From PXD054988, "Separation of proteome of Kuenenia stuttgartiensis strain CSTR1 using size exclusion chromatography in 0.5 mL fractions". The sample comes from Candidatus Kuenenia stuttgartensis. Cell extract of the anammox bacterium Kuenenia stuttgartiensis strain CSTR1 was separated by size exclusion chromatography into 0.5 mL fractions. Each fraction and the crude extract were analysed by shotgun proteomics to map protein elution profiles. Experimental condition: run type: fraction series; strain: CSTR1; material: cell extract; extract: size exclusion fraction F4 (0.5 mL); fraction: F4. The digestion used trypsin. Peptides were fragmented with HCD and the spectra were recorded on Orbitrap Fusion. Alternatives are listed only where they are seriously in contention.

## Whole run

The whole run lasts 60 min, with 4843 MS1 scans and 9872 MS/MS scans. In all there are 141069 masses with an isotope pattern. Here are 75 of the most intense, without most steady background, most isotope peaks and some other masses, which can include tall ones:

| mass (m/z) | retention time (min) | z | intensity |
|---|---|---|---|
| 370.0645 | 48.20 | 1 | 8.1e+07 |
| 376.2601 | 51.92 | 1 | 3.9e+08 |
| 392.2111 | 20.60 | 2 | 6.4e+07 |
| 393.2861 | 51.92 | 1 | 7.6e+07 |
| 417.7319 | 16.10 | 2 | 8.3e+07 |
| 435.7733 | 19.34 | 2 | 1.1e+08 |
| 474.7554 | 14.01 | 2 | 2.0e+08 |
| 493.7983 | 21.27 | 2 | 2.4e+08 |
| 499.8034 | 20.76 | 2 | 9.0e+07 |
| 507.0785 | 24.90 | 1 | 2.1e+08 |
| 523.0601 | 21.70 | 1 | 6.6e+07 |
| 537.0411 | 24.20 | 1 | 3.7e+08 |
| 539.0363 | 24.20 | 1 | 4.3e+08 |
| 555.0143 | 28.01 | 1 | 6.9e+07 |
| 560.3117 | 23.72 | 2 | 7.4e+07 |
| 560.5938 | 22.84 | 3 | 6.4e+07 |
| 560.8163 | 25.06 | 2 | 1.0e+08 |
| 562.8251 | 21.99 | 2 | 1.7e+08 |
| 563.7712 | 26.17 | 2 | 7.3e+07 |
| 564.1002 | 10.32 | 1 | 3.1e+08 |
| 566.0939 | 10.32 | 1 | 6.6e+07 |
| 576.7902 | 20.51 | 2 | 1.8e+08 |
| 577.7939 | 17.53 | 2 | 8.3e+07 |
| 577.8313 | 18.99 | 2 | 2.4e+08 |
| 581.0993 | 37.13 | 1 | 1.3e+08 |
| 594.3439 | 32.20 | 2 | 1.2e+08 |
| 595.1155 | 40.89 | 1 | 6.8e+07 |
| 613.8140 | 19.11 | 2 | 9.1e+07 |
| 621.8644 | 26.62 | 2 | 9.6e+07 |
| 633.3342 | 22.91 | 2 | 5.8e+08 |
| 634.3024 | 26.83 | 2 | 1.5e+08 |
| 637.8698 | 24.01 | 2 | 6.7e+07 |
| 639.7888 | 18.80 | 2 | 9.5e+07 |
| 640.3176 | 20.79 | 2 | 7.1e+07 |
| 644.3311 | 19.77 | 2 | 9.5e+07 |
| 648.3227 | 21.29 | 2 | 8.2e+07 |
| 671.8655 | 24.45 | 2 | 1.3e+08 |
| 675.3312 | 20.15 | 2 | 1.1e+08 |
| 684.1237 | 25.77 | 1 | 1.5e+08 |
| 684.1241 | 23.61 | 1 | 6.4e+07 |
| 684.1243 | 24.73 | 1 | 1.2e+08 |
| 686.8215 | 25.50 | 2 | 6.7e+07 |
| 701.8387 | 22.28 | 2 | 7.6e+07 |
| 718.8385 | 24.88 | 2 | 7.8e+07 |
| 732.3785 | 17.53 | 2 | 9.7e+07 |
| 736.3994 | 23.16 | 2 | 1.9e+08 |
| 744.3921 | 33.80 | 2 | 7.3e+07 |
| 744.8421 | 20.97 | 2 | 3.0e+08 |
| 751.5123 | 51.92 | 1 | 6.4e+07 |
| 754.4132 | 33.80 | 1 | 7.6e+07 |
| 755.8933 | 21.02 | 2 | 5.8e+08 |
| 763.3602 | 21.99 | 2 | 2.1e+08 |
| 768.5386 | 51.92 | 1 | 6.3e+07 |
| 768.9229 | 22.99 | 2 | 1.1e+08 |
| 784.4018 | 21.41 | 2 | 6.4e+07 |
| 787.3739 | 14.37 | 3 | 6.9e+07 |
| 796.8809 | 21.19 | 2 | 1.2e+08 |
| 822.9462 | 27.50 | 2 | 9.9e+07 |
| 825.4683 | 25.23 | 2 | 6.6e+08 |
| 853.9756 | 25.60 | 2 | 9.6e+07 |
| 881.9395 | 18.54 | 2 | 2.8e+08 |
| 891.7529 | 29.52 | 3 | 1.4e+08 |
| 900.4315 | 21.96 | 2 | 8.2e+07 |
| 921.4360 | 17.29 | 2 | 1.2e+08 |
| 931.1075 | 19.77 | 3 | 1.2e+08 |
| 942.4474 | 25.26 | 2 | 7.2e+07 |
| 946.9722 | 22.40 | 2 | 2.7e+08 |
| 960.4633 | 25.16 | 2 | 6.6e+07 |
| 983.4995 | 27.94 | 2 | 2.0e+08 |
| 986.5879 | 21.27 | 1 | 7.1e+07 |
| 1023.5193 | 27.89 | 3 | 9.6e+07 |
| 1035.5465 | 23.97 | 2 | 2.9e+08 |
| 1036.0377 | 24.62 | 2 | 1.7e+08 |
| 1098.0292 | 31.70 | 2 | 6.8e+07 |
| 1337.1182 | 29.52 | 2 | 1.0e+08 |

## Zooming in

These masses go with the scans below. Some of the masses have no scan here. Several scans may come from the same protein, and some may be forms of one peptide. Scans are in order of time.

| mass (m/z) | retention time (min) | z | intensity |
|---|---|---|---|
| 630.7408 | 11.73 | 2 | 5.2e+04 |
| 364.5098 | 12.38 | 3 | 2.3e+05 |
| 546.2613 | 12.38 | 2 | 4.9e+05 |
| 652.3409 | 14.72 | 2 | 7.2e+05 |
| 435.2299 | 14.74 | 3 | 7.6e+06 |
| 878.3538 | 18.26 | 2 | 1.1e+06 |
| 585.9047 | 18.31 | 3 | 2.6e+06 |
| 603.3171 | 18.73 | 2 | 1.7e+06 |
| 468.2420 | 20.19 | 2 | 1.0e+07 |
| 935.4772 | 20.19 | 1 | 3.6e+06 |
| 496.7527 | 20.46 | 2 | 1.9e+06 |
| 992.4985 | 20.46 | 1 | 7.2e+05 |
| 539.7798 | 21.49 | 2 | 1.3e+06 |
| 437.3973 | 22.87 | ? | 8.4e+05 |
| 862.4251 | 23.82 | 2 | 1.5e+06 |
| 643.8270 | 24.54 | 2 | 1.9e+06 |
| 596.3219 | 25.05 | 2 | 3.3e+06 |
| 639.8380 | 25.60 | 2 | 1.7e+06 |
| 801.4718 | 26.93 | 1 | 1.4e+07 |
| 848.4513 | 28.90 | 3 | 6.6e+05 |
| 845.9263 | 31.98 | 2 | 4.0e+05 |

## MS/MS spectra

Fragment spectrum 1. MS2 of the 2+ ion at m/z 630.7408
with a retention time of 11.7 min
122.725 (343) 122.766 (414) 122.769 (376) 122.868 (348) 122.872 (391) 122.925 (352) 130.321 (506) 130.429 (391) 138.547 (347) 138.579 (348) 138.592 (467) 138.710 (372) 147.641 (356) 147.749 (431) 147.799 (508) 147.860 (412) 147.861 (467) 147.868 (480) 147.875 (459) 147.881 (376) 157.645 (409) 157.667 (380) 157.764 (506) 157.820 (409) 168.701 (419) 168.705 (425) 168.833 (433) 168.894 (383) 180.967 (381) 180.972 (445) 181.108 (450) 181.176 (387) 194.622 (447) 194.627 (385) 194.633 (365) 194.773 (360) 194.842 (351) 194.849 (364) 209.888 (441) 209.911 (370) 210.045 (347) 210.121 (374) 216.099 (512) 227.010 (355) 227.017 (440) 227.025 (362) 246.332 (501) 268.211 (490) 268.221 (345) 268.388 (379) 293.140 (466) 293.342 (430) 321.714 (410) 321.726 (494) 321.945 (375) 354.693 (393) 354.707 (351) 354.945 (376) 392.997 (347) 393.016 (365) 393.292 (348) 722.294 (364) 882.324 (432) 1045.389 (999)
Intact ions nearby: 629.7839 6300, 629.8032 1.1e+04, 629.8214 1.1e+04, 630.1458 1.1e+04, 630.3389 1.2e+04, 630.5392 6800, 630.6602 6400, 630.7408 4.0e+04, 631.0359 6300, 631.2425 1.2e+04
Identified fragments:
722.29 y6
882.32 y7
1045.39 y8
216.10 b2
Peptide: SQYC[+57.0215]NDC[+57.0215]GTR
Reliability: 55%

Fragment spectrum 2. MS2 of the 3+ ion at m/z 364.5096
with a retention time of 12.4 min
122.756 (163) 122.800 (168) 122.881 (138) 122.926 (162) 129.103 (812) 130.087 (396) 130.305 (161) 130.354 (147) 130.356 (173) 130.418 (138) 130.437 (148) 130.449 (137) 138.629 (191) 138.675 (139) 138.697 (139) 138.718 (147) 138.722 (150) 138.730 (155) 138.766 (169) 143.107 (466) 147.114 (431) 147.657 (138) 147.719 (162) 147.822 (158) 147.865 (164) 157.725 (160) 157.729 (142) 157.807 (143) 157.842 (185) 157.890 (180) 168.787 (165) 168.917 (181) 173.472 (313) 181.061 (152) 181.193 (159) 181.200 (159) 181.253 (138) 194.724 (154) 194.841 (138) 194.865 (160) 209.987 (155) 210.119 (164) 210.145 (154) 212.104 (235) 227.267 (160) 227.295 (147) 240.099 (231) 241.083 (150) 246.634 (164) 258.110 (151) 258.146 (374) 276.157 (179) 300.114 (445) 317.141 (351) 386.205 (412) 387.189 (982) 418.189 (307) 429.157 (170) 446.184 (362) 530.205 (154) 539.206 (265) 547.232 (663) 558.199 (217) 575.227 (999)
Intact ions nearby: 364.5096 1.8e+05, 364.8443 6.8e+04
Identified fragments:
147.11 y1
276.16 y2
317.14 b2
446.18 b3
575.23 b4
129.10 y1-H2O
130.09 y1-NH3
258.15 y2-H2O
386.21 y3-H2O
387.19 y3-NH3
300.11 b2-NH3
429.16 b3-NH3
558.20 b4-NH3
418.19 a3
547.23 a4
Peptide: C[+57.0215]REEIQEK
Reliability: 90%

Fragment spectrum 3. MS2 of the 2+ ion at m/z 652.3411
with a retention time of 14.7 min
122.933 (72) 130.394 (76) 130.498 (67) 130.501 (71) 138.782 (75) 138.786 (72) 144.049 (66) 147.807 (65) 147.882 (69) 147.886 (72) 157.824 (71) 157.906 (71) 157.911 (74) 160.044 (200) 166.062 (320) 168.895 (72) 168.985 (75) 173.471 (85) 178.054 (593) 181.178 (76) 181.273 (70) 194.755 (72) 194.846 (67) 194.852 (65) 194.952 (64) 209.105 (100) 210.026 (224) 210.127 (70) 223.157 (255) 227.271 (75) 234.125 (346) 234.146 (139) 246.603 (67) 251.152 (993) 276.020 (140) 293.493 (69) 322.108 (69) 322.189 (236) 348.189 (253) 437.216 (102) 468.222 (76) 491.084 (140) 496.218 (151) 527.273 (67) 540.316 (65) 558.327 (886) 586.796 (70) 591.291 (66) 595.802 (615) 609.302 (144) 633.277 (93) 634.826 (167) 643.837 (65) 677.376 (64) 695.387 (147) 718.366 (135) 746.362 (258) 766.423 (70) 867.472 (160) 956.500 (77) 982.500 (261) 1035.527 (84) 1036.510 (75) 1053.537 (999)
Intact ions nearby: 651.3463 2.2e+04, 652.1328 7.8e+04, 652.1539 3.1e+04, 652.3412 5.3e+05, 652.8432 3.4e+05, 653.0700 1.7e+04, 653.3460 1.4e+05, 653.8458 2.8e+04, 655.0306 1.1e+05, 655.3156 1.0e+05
Identified fragments:
234.15 y2
348.19 y3
558.33 y5
695.39 y6
766.42 y7
867.47 y8
982.50 y9
1053.54 y10
527.27 y10 2+
595.80 y11 2+
251.15 b2
322.19 b3
437.22 b4
609.30 b6
746.36 b7
956.50 b9
540.32 y5-H2O
677.38 y6-H2O
1035.53 y10-H2O
1036.51 y10-NH3
586.80 y11-H2O 2+
591.29 b6-H2O
223.16 a2
718.37 a7
643.84 parent-NH3 2+
209.11 internal HA
Peptide: LHADTAHPINSK
Reliability: 99%

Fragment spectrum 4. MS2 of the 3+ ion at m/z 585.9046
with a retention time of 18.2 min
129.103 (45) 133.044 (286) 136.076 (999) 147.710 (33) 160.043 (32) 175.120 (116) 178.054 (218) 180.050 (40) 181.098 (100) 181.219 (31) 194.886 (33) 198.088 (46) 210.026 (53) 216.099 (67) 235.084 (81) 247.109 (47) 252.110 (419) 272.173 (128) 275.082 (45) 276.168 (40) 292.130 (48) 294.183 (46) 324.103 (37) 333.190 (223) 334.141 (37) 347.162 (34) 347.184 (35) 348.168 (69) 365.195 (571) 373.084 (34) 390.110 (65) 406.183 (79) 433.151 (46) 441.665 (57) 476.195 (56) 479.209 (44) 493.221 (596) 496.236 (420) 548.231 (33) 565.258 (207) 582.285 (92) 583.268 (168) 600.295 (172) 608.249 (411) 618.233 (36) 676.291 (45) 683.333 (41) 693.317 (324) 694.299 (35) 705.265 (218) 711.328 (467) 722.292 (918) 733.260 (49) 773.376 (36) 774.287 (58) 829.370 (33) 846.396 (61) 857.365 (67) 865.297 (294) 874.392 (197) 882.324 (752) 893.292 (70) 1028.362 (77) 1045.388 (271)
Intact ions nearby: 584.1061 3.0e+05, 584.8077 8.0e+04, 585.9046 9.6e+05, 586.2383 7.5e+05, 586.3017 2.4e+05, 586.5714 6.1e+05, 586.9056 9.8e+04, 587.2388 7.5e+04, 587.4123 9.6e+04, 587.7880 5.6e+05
Identified fragments:
175.12 y1
276.17 y2
333.19 y3
493.22 y4
608.25 y5
722.29 y6
882.32 y7
441.67 y7 2+
1045.39 y8
252.11 b2
365.20 b3
496.24 b4
583.27 b5
711.33 b6
874.39 b7
476.20 y4-NH3
705.27 y6-NH3
865.30 y7-NH3
433.15 y7-NH3 2+
1028.36 y8-NH3
235.08 b2-NH3
347.18 b3-H2O
348.17 b3-NH3
479.21 b4-NH3
565.26 b5-H2O
693.32 b6-H2O
694.30 b6-NH3
347.16 b6-H2O 2+
857.37 b7-NH3
683.33 a6
846.40 a7
198.09 internal SQ-H2O
216.10 internal SQ
275.08 internal C[+57.0215]N
292.13 internal QY
324.10 internal YC[+57.0215]
390.11 internal C[+57.0215]ND
133.04 imm(C(cam))
136.08 imm(Y)
Peptide: NHLMSQYC[+57.0215]NDC[+57.0215]GTR
Reliability: 99%

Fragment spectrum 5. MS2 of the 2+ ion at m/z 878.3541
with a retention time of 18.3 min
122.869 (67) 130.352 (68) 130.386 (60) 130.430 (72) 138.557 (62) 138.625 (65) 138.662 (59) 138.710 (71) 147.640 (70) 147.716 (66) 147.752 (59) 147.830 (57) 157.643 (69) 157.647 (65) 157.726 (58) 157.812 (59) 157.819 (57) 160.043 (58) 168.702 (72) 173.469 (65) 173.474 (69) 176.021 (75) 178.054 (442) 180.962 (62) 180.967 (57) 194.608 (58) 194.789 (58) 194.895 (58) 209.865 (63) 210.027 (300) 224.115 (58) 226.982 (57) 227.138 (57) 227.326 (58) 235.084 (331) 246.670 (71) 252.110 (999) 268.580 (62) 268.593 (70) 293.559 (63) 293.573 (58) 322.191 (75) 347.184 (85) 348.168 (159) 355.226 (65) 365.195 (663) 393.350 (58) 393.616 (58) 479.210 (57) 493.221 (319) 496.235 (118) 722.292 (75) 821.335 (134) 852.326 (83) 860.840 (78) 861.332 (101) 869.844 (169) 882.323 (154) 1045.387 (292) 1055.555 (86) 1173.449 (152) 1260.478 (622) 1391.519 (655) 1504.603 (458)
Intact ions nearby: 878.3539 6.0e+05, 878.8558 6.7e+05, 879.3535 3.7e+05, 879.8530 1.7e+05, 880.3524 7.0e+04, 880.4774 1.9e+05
The same neutral mass as scan 4, at another charge and at about the same time. Recurring here: that scan's b2, b3, b4, y4, y6, y7 and y8.
Identified fragments:
493.22 y4
722.29 y6
882.32 y7
1045.39 y8
1173.45 y9
1260.48 y10
1391.52 y11
1504.60 y12
821.34 y13 2+
252.11 b2
365.20 b3
496.24 b4
235.08 b2-NH3
347.18 b3-H2O
348.17 b3-NH3
479.21 b4-NH3
224.12 a2
869.84 parent-NH3 2+
Peptide: NHLMSQYC[+57.0215]NDC[+57.0215]GTR
Reliability: 99%

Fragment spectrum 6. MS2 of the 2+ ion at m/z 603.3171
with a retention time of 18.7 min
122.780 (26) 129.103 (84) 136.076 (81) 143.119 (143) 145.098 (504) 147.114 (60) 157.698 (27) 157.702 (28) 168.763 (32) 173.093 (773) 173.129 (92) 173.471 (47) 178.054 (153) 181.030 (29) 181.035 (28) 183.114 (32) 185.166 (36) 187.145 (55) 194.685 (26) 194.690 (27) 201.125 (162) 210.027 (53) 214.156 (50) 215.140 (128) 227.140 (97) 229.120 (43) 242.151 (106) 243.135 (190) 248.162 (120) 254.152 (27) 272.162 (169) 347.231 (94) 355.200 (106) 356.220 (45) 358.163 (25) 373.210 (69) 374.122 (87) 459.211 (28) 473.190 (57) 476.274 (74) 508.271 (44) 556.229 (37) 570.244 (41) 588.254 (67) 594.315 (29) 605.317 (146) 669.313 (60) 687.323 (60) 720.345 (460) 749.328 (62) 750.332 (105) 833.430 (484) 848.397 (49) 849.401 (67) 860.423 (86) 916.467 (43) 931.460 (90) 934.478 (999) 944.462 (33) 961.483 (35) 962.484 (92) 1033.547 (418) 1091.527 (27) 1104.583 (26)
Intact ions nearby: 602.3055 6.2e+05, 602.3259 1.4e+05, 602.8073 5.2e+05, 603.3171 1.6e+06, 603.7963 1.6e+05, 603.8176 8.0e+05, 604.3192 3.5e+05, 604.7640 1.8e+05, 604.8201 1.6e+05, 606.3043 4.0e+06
Identified fragments:
147.11 y1
248.16 y2
347.23 y3
476.27 y4
605.32 y5
720.35 y6
833.43 y7
934.48 y8
1033.55 y9
1104.58 y10
173.09 b2
272.16 b3
373.21 b4
129.10 y1-H2O
916.47 y8-H2O
508.27 y9-H2O 2+
254.15 b3-H2O
355.20 b4-H2O
145.10 a2
594.32 parent-H2O 2+
173.13 internal VT-CO
183.11 internal VT-H2O
187.15 internal TI-CO
201.13 internal VT
215.14 internal TI
229.12 internal ID
358.16 internal IDE
374.12 internal DEE
459.21 internal TIDE
473.19 internal DEEV
Peptide: TAVTIDEEVTK
Reliability: 99%

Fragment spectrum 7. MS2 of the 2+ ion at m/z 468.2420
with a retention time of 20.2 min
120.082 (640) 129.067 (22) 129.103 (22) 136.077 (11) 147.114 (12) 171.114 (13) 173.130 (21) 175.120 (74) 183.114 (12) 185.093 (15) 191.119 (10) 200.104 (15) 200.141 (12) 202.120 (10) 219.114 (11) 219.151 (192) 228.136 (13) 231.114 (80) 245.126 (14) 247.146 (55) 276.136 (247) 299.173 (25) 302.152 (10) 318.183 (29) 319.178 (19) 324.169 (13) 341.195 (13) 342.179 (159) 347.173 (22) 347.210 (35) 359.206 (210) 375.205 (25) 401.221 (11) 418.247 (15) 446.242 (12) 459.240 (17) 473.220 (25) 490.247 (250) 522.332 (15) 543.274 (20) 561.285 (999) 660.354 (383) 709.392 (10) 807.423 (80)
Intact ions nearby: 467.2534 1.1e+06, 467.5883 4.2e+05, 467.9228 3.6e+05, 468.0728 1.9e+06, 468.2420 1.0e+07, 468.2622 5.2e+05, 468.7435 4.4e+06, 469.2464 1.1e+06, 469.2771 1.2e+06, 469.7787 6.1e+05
Identified fragments:
175.12 y1
359.21 y3
490.25 y4
561.29 y5
660.35 y6
807.42 y7
129.07 b2
276.14 b3
375.21 b4
446.24 b5
245.13 y2-NH3
341.20 y3-H2O
342.18 y3-NH3
473.22 y4-NH3
543.27 y5-H2O
347.21 a4
418.25 a5
459.24 parent-H2O 2+
171.11 internal VA
185.09 internal PS
191.12 internal AF-CO
219.11 internal AF
219.15 internal FV-CO
247.15 internal FV
318.18 internal AFV
120.08 imm(F)
Peptide: GAFVAMPSR
Reliability: 99%

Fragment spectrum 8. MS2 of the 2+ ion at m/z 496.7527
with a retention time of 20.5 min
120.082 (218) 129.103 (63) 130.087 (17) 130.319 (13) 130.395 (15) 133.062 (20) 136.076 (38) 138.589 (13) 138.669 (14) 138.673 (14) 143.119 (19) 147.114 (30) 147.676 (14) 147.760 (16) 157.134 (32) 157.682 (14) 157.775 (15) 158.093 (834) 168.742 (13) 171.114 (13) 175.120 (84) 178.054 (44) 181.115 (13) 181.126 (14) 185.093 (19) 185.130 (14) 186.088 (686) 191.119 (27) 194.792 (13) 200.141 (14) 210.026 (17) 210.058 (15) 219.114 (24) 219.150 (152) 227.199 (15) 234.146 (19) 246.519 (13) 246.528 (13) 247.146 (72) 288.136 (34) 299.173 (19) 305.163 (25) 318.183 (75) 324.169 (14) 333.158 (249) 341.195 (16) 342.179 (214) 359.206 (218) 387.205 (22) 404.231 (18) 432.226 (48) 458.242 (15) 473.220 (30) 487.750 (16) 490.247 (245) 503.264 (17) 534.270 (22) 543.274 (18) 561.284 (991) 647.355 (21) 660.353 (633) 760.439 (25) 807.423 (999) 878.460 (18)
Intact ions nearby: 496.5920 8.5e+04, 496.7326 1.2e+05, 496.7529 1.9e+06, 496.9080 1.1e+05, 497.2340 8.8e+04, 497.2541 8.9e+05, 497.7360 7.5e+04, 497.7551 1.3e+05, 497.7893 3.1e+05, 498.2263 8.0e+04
Compared with scan 7, this peptide measures about 57.02 Da heavier. Recurring here: that scan's y1, y3, y4, y5, y6 and y7. Shifted by that mass: that scan's b2 to 186.09, b3 to 333.16, b4 to 432.23, b5 to 503.26.
Identified fragments:
175.12 y1
359.21 y3
490.25 y4
561.28 y5
660.35 y6
807.42 y7
878.46 y8
186.09 b2
333.16 b3
432.23 b4
503.26 b5
341.20 y3-H2O
342.18 y3-NH3
473.22 y4-NH3
543.27 y5-H2O
158.09 a2
305.16 a3
404.23 a4
487.75 parent-H2O 2+
143.12 internal VA-CO
171.11 internal VA
185.09 internal PS
191.12 internal AF-CO
219.11 internal AF
219.15 internal FV-CO
247.15 internal FV
318.18 internal AFV
120.08 imm(F)
Peptide: [+57.0215]-GAFVAMPSR
Reliability: 90%

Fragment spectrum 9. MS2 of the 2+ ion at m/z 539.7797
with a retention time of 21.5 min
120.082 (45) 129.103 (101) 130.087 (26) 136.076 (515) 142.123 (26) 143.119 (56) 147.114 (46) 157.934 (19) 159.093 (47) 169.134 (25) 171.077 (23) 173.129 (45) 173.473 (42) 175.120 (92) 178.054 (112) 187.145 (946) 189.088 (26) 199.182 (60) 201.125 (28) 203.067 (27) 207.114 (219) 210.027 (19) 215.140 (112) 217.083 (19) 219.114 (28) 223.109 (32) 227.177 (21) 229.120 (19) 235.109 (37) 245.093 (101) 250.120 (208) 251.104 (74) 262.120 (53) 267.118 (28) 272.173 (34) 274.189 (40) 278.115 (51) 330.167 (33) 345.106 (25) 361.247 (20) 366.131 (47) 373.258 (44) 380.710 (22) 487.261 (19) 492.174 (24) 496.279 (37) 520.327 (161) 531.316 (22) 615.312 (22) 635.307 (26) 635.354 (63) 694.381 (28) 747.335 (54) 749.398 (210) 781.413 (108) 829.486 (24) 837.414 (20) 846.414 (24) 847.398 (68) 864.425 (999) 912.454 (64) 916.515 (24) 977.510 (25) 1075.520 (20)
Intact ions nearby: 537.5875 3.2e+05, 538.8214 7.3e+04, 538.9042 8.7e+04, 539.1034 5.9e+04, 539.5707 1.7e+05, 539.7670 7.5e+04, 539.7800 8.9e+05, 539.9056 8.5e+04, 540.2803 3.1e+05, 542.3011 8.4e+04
Identified fragments:
175.12 y1
274.19 y2
373.26 y3
520.33 y4
635.35 y5
749.40 y6
864.43 y7
977.51 y8
215.14 b2
330.17 b3
846.41 y7-H2O
847.40 y7-NH3
187.15 a2
201.13 internal ID-CO
229.12 internal ID
345.11 internal DND
492.17 internal DNDF
120.08 imm(F)
Peptide: TIDNDFVVR
Reliability: 99%

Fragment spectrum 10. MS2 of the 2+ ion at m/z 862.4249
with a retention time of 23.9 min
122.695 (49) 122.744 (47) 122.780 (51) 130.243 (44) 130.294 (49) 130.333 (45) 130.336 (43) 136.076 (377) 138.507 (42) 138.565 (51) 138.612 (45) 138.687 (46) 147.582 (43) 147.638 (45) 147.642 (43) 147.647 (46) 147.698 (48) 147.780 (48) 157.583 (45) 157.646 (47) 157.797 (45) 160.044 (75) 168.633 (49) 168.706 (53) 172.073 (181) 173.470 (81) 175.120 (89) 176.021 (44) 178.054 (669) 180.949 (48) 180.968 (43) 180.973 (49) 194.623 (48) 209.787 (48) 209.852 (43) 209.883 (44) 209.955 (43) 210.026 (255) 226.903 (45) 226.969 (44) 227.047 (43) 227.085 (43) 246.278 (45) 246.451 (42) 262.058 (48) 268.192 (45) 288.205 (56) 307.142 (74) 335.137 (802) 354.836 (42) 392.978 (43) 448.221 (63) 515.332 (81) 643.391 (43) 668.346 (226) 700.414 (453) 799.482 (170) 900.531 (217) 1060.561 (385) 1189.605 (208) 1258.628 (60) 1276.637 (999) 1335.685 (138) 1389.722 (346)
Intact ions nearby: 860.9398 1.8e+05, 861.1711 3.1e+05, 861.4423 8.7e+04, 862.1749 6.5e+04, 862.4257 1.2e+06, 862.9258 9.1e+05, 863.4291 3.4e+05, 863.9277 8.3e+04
Identified fragments:
175.12 y1
288.21 y2
515.33 y4
643.39 y5
700.41 y6
799.48 y7
900.53 y8
1060.56 y9
1189.61 y10
1276.64 y11
1389.72 y12
172.07 b2
335.14 b3
448.22 b4
1258.63 y11-H2O
307.14 a3
136.08 imm(Y)
Peptide: NGYISEC[+57.0215]TVGQNIIR
Reliability: 99%

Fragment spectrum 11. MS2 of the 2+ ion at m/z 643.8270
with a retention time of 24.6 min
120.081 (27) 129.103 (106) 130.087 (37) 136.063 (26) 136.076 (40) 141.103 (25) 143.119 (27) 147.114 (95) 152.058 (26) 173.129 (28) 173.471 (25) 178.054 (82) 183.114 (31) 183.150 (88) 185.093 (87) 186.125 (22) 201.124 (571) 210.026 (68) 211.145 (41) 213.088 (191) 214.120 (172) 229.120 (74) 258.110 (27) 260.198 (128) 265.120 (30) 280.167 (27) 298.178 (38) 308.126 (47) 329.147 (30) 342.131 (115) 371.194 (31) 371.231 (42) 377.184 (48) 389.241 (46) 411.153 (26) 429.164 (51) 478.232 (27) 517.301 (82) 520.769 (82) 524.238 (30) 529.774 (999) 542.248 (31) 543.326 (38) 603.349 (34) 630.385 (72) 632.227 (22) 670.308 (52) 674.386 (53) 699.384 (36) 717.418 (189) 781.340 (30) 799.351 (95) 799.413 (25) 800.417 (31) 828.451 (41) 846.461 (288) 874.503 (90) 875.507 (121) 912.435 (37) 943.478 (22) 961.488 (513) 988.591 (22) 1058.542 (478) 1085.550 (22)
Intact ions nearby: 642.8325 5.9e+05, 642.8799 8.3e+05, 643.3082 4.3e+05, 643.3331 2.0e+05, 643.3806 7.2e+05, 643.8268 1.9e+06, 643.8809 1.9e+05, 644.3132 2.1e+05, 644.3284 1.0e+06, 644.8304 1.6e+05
Identified fragments:
147.11 y1
260.20 y2
389.24 y3
517.30 y4
630.39 y5
717.42 y6
846.46 y7
961.49 y8
1058.54 y9
529.77 y9 2+
229.12 b2
129.10 y1-H2O
130.09 y1-NH3
371.23 y3-H2O
828.45 y7-H2O
943.48 y8-H2O
520.77 y9-H2O 2+
201.12 a2
298.18 a3
183.15 internal LP-CO
185.09 internal PD-CO
211.15 internal LP
213.09 internal PD
258.11 internal QE
342.13 internal PDE
371.19 internal LQE
429.16 internal PDES
542.25 internal PDESL
670.31 internal PDESLQ
Peptide: DLPDESLQELK
Reliability: 99%

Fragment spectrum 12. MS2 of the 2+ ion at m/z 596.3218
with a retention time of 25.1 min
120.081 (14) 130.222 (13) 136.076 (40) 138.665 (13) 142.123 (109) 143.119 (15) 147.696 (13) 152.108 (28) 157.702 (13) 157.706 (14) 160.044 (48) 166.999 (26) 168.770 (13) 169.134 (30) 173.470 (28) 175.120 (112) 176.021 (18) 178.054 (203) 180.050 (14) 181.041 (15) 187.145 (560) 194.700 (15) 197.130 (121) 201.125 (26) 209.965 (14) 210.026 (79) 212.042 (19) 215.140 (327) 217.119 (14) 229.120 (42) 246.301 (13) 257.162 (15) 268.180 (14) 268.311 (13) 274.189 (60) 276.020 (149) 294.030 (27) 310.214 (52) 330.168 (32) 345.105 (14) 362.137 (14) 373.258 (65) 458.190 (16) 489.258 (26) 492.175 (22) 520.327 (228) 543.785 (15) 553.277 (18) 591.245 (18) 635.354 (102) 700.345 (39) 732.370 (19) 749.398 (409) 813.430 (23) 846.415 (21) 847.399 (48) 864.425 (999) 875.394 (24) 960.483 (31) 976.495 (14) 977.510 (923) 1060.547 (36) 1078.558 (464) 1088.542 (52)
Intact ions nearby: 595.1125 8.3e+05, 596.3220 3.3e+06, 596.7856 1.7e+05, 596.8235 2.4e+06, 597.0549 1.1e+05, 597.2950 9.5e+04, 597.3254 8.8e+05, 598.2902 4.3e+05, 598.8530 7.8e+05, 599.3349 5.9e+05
Against scan 9, the neutral mass is about 113.08 Da heavier. The peaks in common include that scan's y1, y2, y3, y4, y5, y6, y7 and y8.
Identified fragments:
175.12 y1
274.19 y2
373.26 y3
520.33 y4
635.35 y5
749.40 y6
864.43 y7
977.51 y8
489.26 y8 2+
1078.56 y9
215.14 b2
257.16 y2-NH3
732.37 y6-NH3
846.42 y7-H2O
847.40 y7-NH3
960.48 y8-NH3
1060.55 y9-H2O
197.13 b2-H2O
310.21 b3-H2O
187.15 a2
201.13 internal ID-CO
229.12 internal ID
330.17 internal TID
345.11 internal DND
458.19 internal IDND
492.18 internal DNDF
120.08 imm(F)
Peptide: ITIDNDFVVR
Reliability: 99%

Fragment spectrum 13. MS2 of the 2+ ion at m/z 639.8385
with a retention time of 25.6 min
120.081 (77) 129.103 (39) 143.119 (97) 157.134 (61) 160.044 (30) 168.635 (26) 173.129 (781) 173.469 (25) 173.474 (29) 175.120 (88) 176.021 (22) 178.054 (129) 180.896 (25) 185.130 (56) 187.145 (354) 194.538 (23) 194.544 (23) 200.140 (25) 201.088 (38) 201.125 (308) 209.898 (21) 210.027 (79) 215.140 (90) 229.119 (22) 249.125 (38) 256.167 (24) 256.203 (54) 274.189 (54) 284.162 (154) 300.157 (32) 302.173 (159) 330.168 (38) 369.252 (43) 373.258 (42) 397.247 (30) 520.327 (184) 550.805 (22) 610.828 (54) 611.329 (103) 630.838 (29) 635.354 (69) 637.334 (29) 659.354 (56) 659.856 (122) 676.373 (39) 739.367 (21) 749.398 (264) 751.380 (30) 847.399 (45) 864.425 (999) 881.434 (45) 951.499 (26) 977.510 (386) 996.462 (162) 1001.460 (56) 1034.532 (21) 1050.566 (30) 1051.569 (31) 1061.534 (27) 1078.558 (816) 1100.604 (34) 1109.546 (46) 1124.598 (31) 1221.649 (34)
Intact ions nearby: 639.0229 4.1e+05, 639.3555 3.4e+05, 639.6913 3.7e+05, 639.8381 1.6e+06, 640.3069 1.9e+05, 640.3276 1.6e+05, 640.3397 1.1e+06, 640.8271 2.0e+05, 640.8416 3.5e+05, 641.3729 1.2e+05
Against scan 12, this peptide measures about 87.03 Da heavier. The peaks in common include that scan's y2, y3, y4, y5, y6, y7, y8 and y9. Shifted by that mass: scan 12's b2 to 302.17 (b3 here).
Identified fragments:
175.12 y1
274.19 y2
373.26 y3
520.33 y4
635.35 y5
749.40 y6
864.43 y7
977.51 y8
1078.56 y9
201.13 b2
302.17 b3
847.40 y7-NH3
1061.53 y9-NH3
284.16 b3-H2O
397.25 b4-H2O
173.13 a2
630.84 parent-H2O 2+
187.15 internal IT-CO
215.14 internal IT
229.12 internal ID
330.17 internal TID
120.08 imm(F)
Peptide: SITIDNDFVVR
Reliability: 99%

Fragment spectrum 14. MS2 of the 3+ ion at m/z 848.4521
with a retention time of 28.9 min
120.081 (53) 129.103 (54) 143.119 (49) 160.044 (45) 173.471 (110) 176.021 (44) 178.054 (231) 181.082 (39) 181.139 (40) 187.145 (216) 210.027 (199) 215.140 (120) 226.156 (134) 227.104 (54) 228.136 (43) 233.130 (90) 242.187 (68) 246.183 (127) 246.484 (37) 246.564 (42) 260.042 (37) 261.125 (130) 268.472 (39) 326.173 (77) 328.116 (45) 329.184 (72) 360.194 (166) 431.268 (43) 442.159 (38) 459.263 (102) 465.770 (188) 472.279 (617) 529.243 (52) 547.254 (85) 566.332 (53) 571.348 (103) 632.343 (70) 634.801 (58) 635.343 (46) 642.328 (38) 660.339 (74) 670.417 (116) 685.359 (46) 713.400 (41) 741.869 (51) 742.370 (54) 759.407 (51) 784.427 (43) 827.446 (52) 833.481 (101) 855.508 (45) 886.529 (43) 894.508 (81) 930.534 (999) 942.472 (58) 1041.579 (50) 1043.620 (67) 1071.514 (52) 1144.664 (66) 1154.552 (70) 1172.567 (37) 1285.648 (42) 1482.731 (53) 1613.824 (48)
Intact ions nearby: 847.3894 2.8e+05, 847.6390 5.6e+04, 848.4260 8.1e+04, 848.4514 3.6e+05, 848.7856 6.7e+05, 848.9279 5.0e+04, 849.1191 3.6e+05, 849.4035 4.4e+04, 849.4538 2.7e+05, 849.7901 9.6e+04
Identified fragments:
246.18 y2
472.28 y4
571.35 y5
670.42 y6
833.48 y7
930.53 y8
465.77 y8 2+
1043.62 y9
1144.66 y10
215.14 b2
329.18 b3
894.51 b9
1041.58 b10
1613.82 b15
129.10 y1-H2O
1482.73 b14-H2O
741.87 b14-H2O 2+
187.15 a2
226.16 internal PK
227.10 internal PE
228.14 internal LN
233.13 internal PY-CO
261.13 internal PY
326.17 internal VPE
360.19 internal PYV
459.26 internal PYVV
566.33 internal PKPGSV
685.36 internal PYVVPE
120.08 imm(F)
742.37 b14-H2O 2+ 13C
Peptide: TLNPKPGSVFNDETIPYVVPEVK
Reliability: 99%

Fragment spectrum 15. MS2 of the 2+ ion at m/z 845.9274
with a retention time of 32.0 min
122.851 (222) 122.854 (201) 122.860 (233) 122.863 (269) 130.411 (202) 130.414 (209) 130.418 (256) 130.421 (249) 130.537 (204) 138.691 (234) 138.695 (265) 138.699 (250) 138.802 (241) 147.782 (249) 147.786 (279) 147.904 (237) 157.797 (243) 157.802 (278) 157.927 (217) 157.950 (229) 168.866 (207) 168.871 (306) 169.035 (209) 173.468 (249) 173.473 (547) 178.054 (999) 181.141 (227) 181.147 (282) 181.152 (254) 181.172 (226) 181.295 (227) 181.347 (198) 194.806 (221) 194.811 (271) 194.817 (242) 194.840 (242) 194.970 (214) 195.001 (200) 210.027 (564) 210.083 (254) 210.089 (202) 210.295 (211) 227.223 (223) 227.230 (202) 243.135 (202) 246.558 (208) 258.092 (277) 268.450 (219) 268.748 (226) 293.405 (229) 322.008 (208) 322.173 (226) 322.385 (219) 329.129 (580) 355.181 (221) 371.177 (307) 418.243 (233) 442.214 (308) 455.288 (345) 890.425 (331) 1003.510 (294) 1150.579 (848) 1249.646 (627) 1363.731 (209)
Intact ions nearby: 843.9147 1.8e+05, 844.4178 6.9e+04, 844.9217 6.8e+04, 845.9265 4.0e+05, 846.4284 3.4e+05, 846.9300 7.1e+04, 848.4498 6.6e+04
Identified fragments:
418.24 y4
890.43 y8
1003.51 y9
1150.58 y10
1249.65 y11
329.13 b3
442.21 b4
Peptide: APC[+57.0215]IVFIDEIDSVGR
Reliability: 90%

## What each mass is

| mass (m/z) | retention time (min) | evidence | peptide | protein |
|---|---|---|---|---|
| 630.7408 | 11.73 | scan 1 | SQYC[+57.0215]NDC[+57.0215]GTR (uncertain) | spoVG, if the peptide is right |
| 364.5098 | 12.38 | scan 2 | C[+57.0215]REEIQEK | spoVG |
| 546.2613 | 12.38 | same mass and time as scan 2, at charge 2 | C[+57.0215]REEIQEK | spoVG |
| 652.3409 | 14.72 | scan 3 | LHADTAHPINSK | spoVG |
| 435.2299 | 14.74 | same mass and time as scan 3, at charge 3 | LHADTAHPINSK | spoVG |
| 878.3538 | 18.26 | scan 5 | NHLMSQYC[+57.0215]NDC[+57.0215]GTR | spoVG |
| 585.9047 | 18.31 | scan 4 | NHLMSQYC[+57.0215]NDC[+57.0215]GTR | spoVG |
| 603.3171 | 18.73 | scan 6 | TAVTIDEEVTK | ftsH |
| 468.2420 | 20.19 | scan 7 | GAFVAMPSR | spoVG |
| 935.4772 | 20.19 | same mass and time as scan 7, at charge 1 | GAFVAMPSR | spoVG |
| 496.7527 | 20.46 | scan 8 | [+57.0215]-GAFVAMPSR | spoVG |
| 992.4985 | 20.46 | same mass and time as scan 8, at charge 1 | [+57.0215]-GAFVAMPSR | spoVG |
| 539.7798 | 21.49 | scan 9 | TIDNDFVVR | spoVG |
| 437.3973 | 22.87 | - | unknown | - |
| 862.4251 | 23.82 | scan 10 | NGYISEC[+57.0215]TVGQNIIR | ftsH |
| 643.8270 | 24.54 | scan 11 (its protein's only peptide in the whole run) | DLPDESLQELK | Uncharacterized protein (Q1PXT2) (rests on one peptide) |
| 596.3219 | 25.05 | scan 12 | ITIDNDFVVR | spoVG |
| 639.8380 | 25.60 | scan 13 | SITIDNDFVVR | spoVG |
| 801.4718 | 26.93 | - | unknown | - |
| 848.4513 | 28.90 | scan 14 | TLNPKPGSVFNDETIPYVVPEVK | rpoN |
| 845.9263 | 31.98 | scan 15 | APC[+57.0215]IVFIDEIDSVGR | ftsH |

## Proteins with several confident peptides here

- Scans 2, 3, 4, 5, 7, 8, 9, 12 and 13: 7 peptides of Putative septation protein SpoVG (spoVG, Q1PZC8, Kuenenia stuttgartiensis). These scans cover residues 25-35, 45-53, 66-79 and 94-113 of its 151 residues. Scan 1 may belong here too.
- Scans 6, 10 and 15: 3 peptides of ATP-dependent zinc metalloprotease FtsH (ftsH, Q1Q1F6, Kuenenia stuttgartiensis). These scans cover residues 53-67, 261-275 and 557-567 of its 623 residues.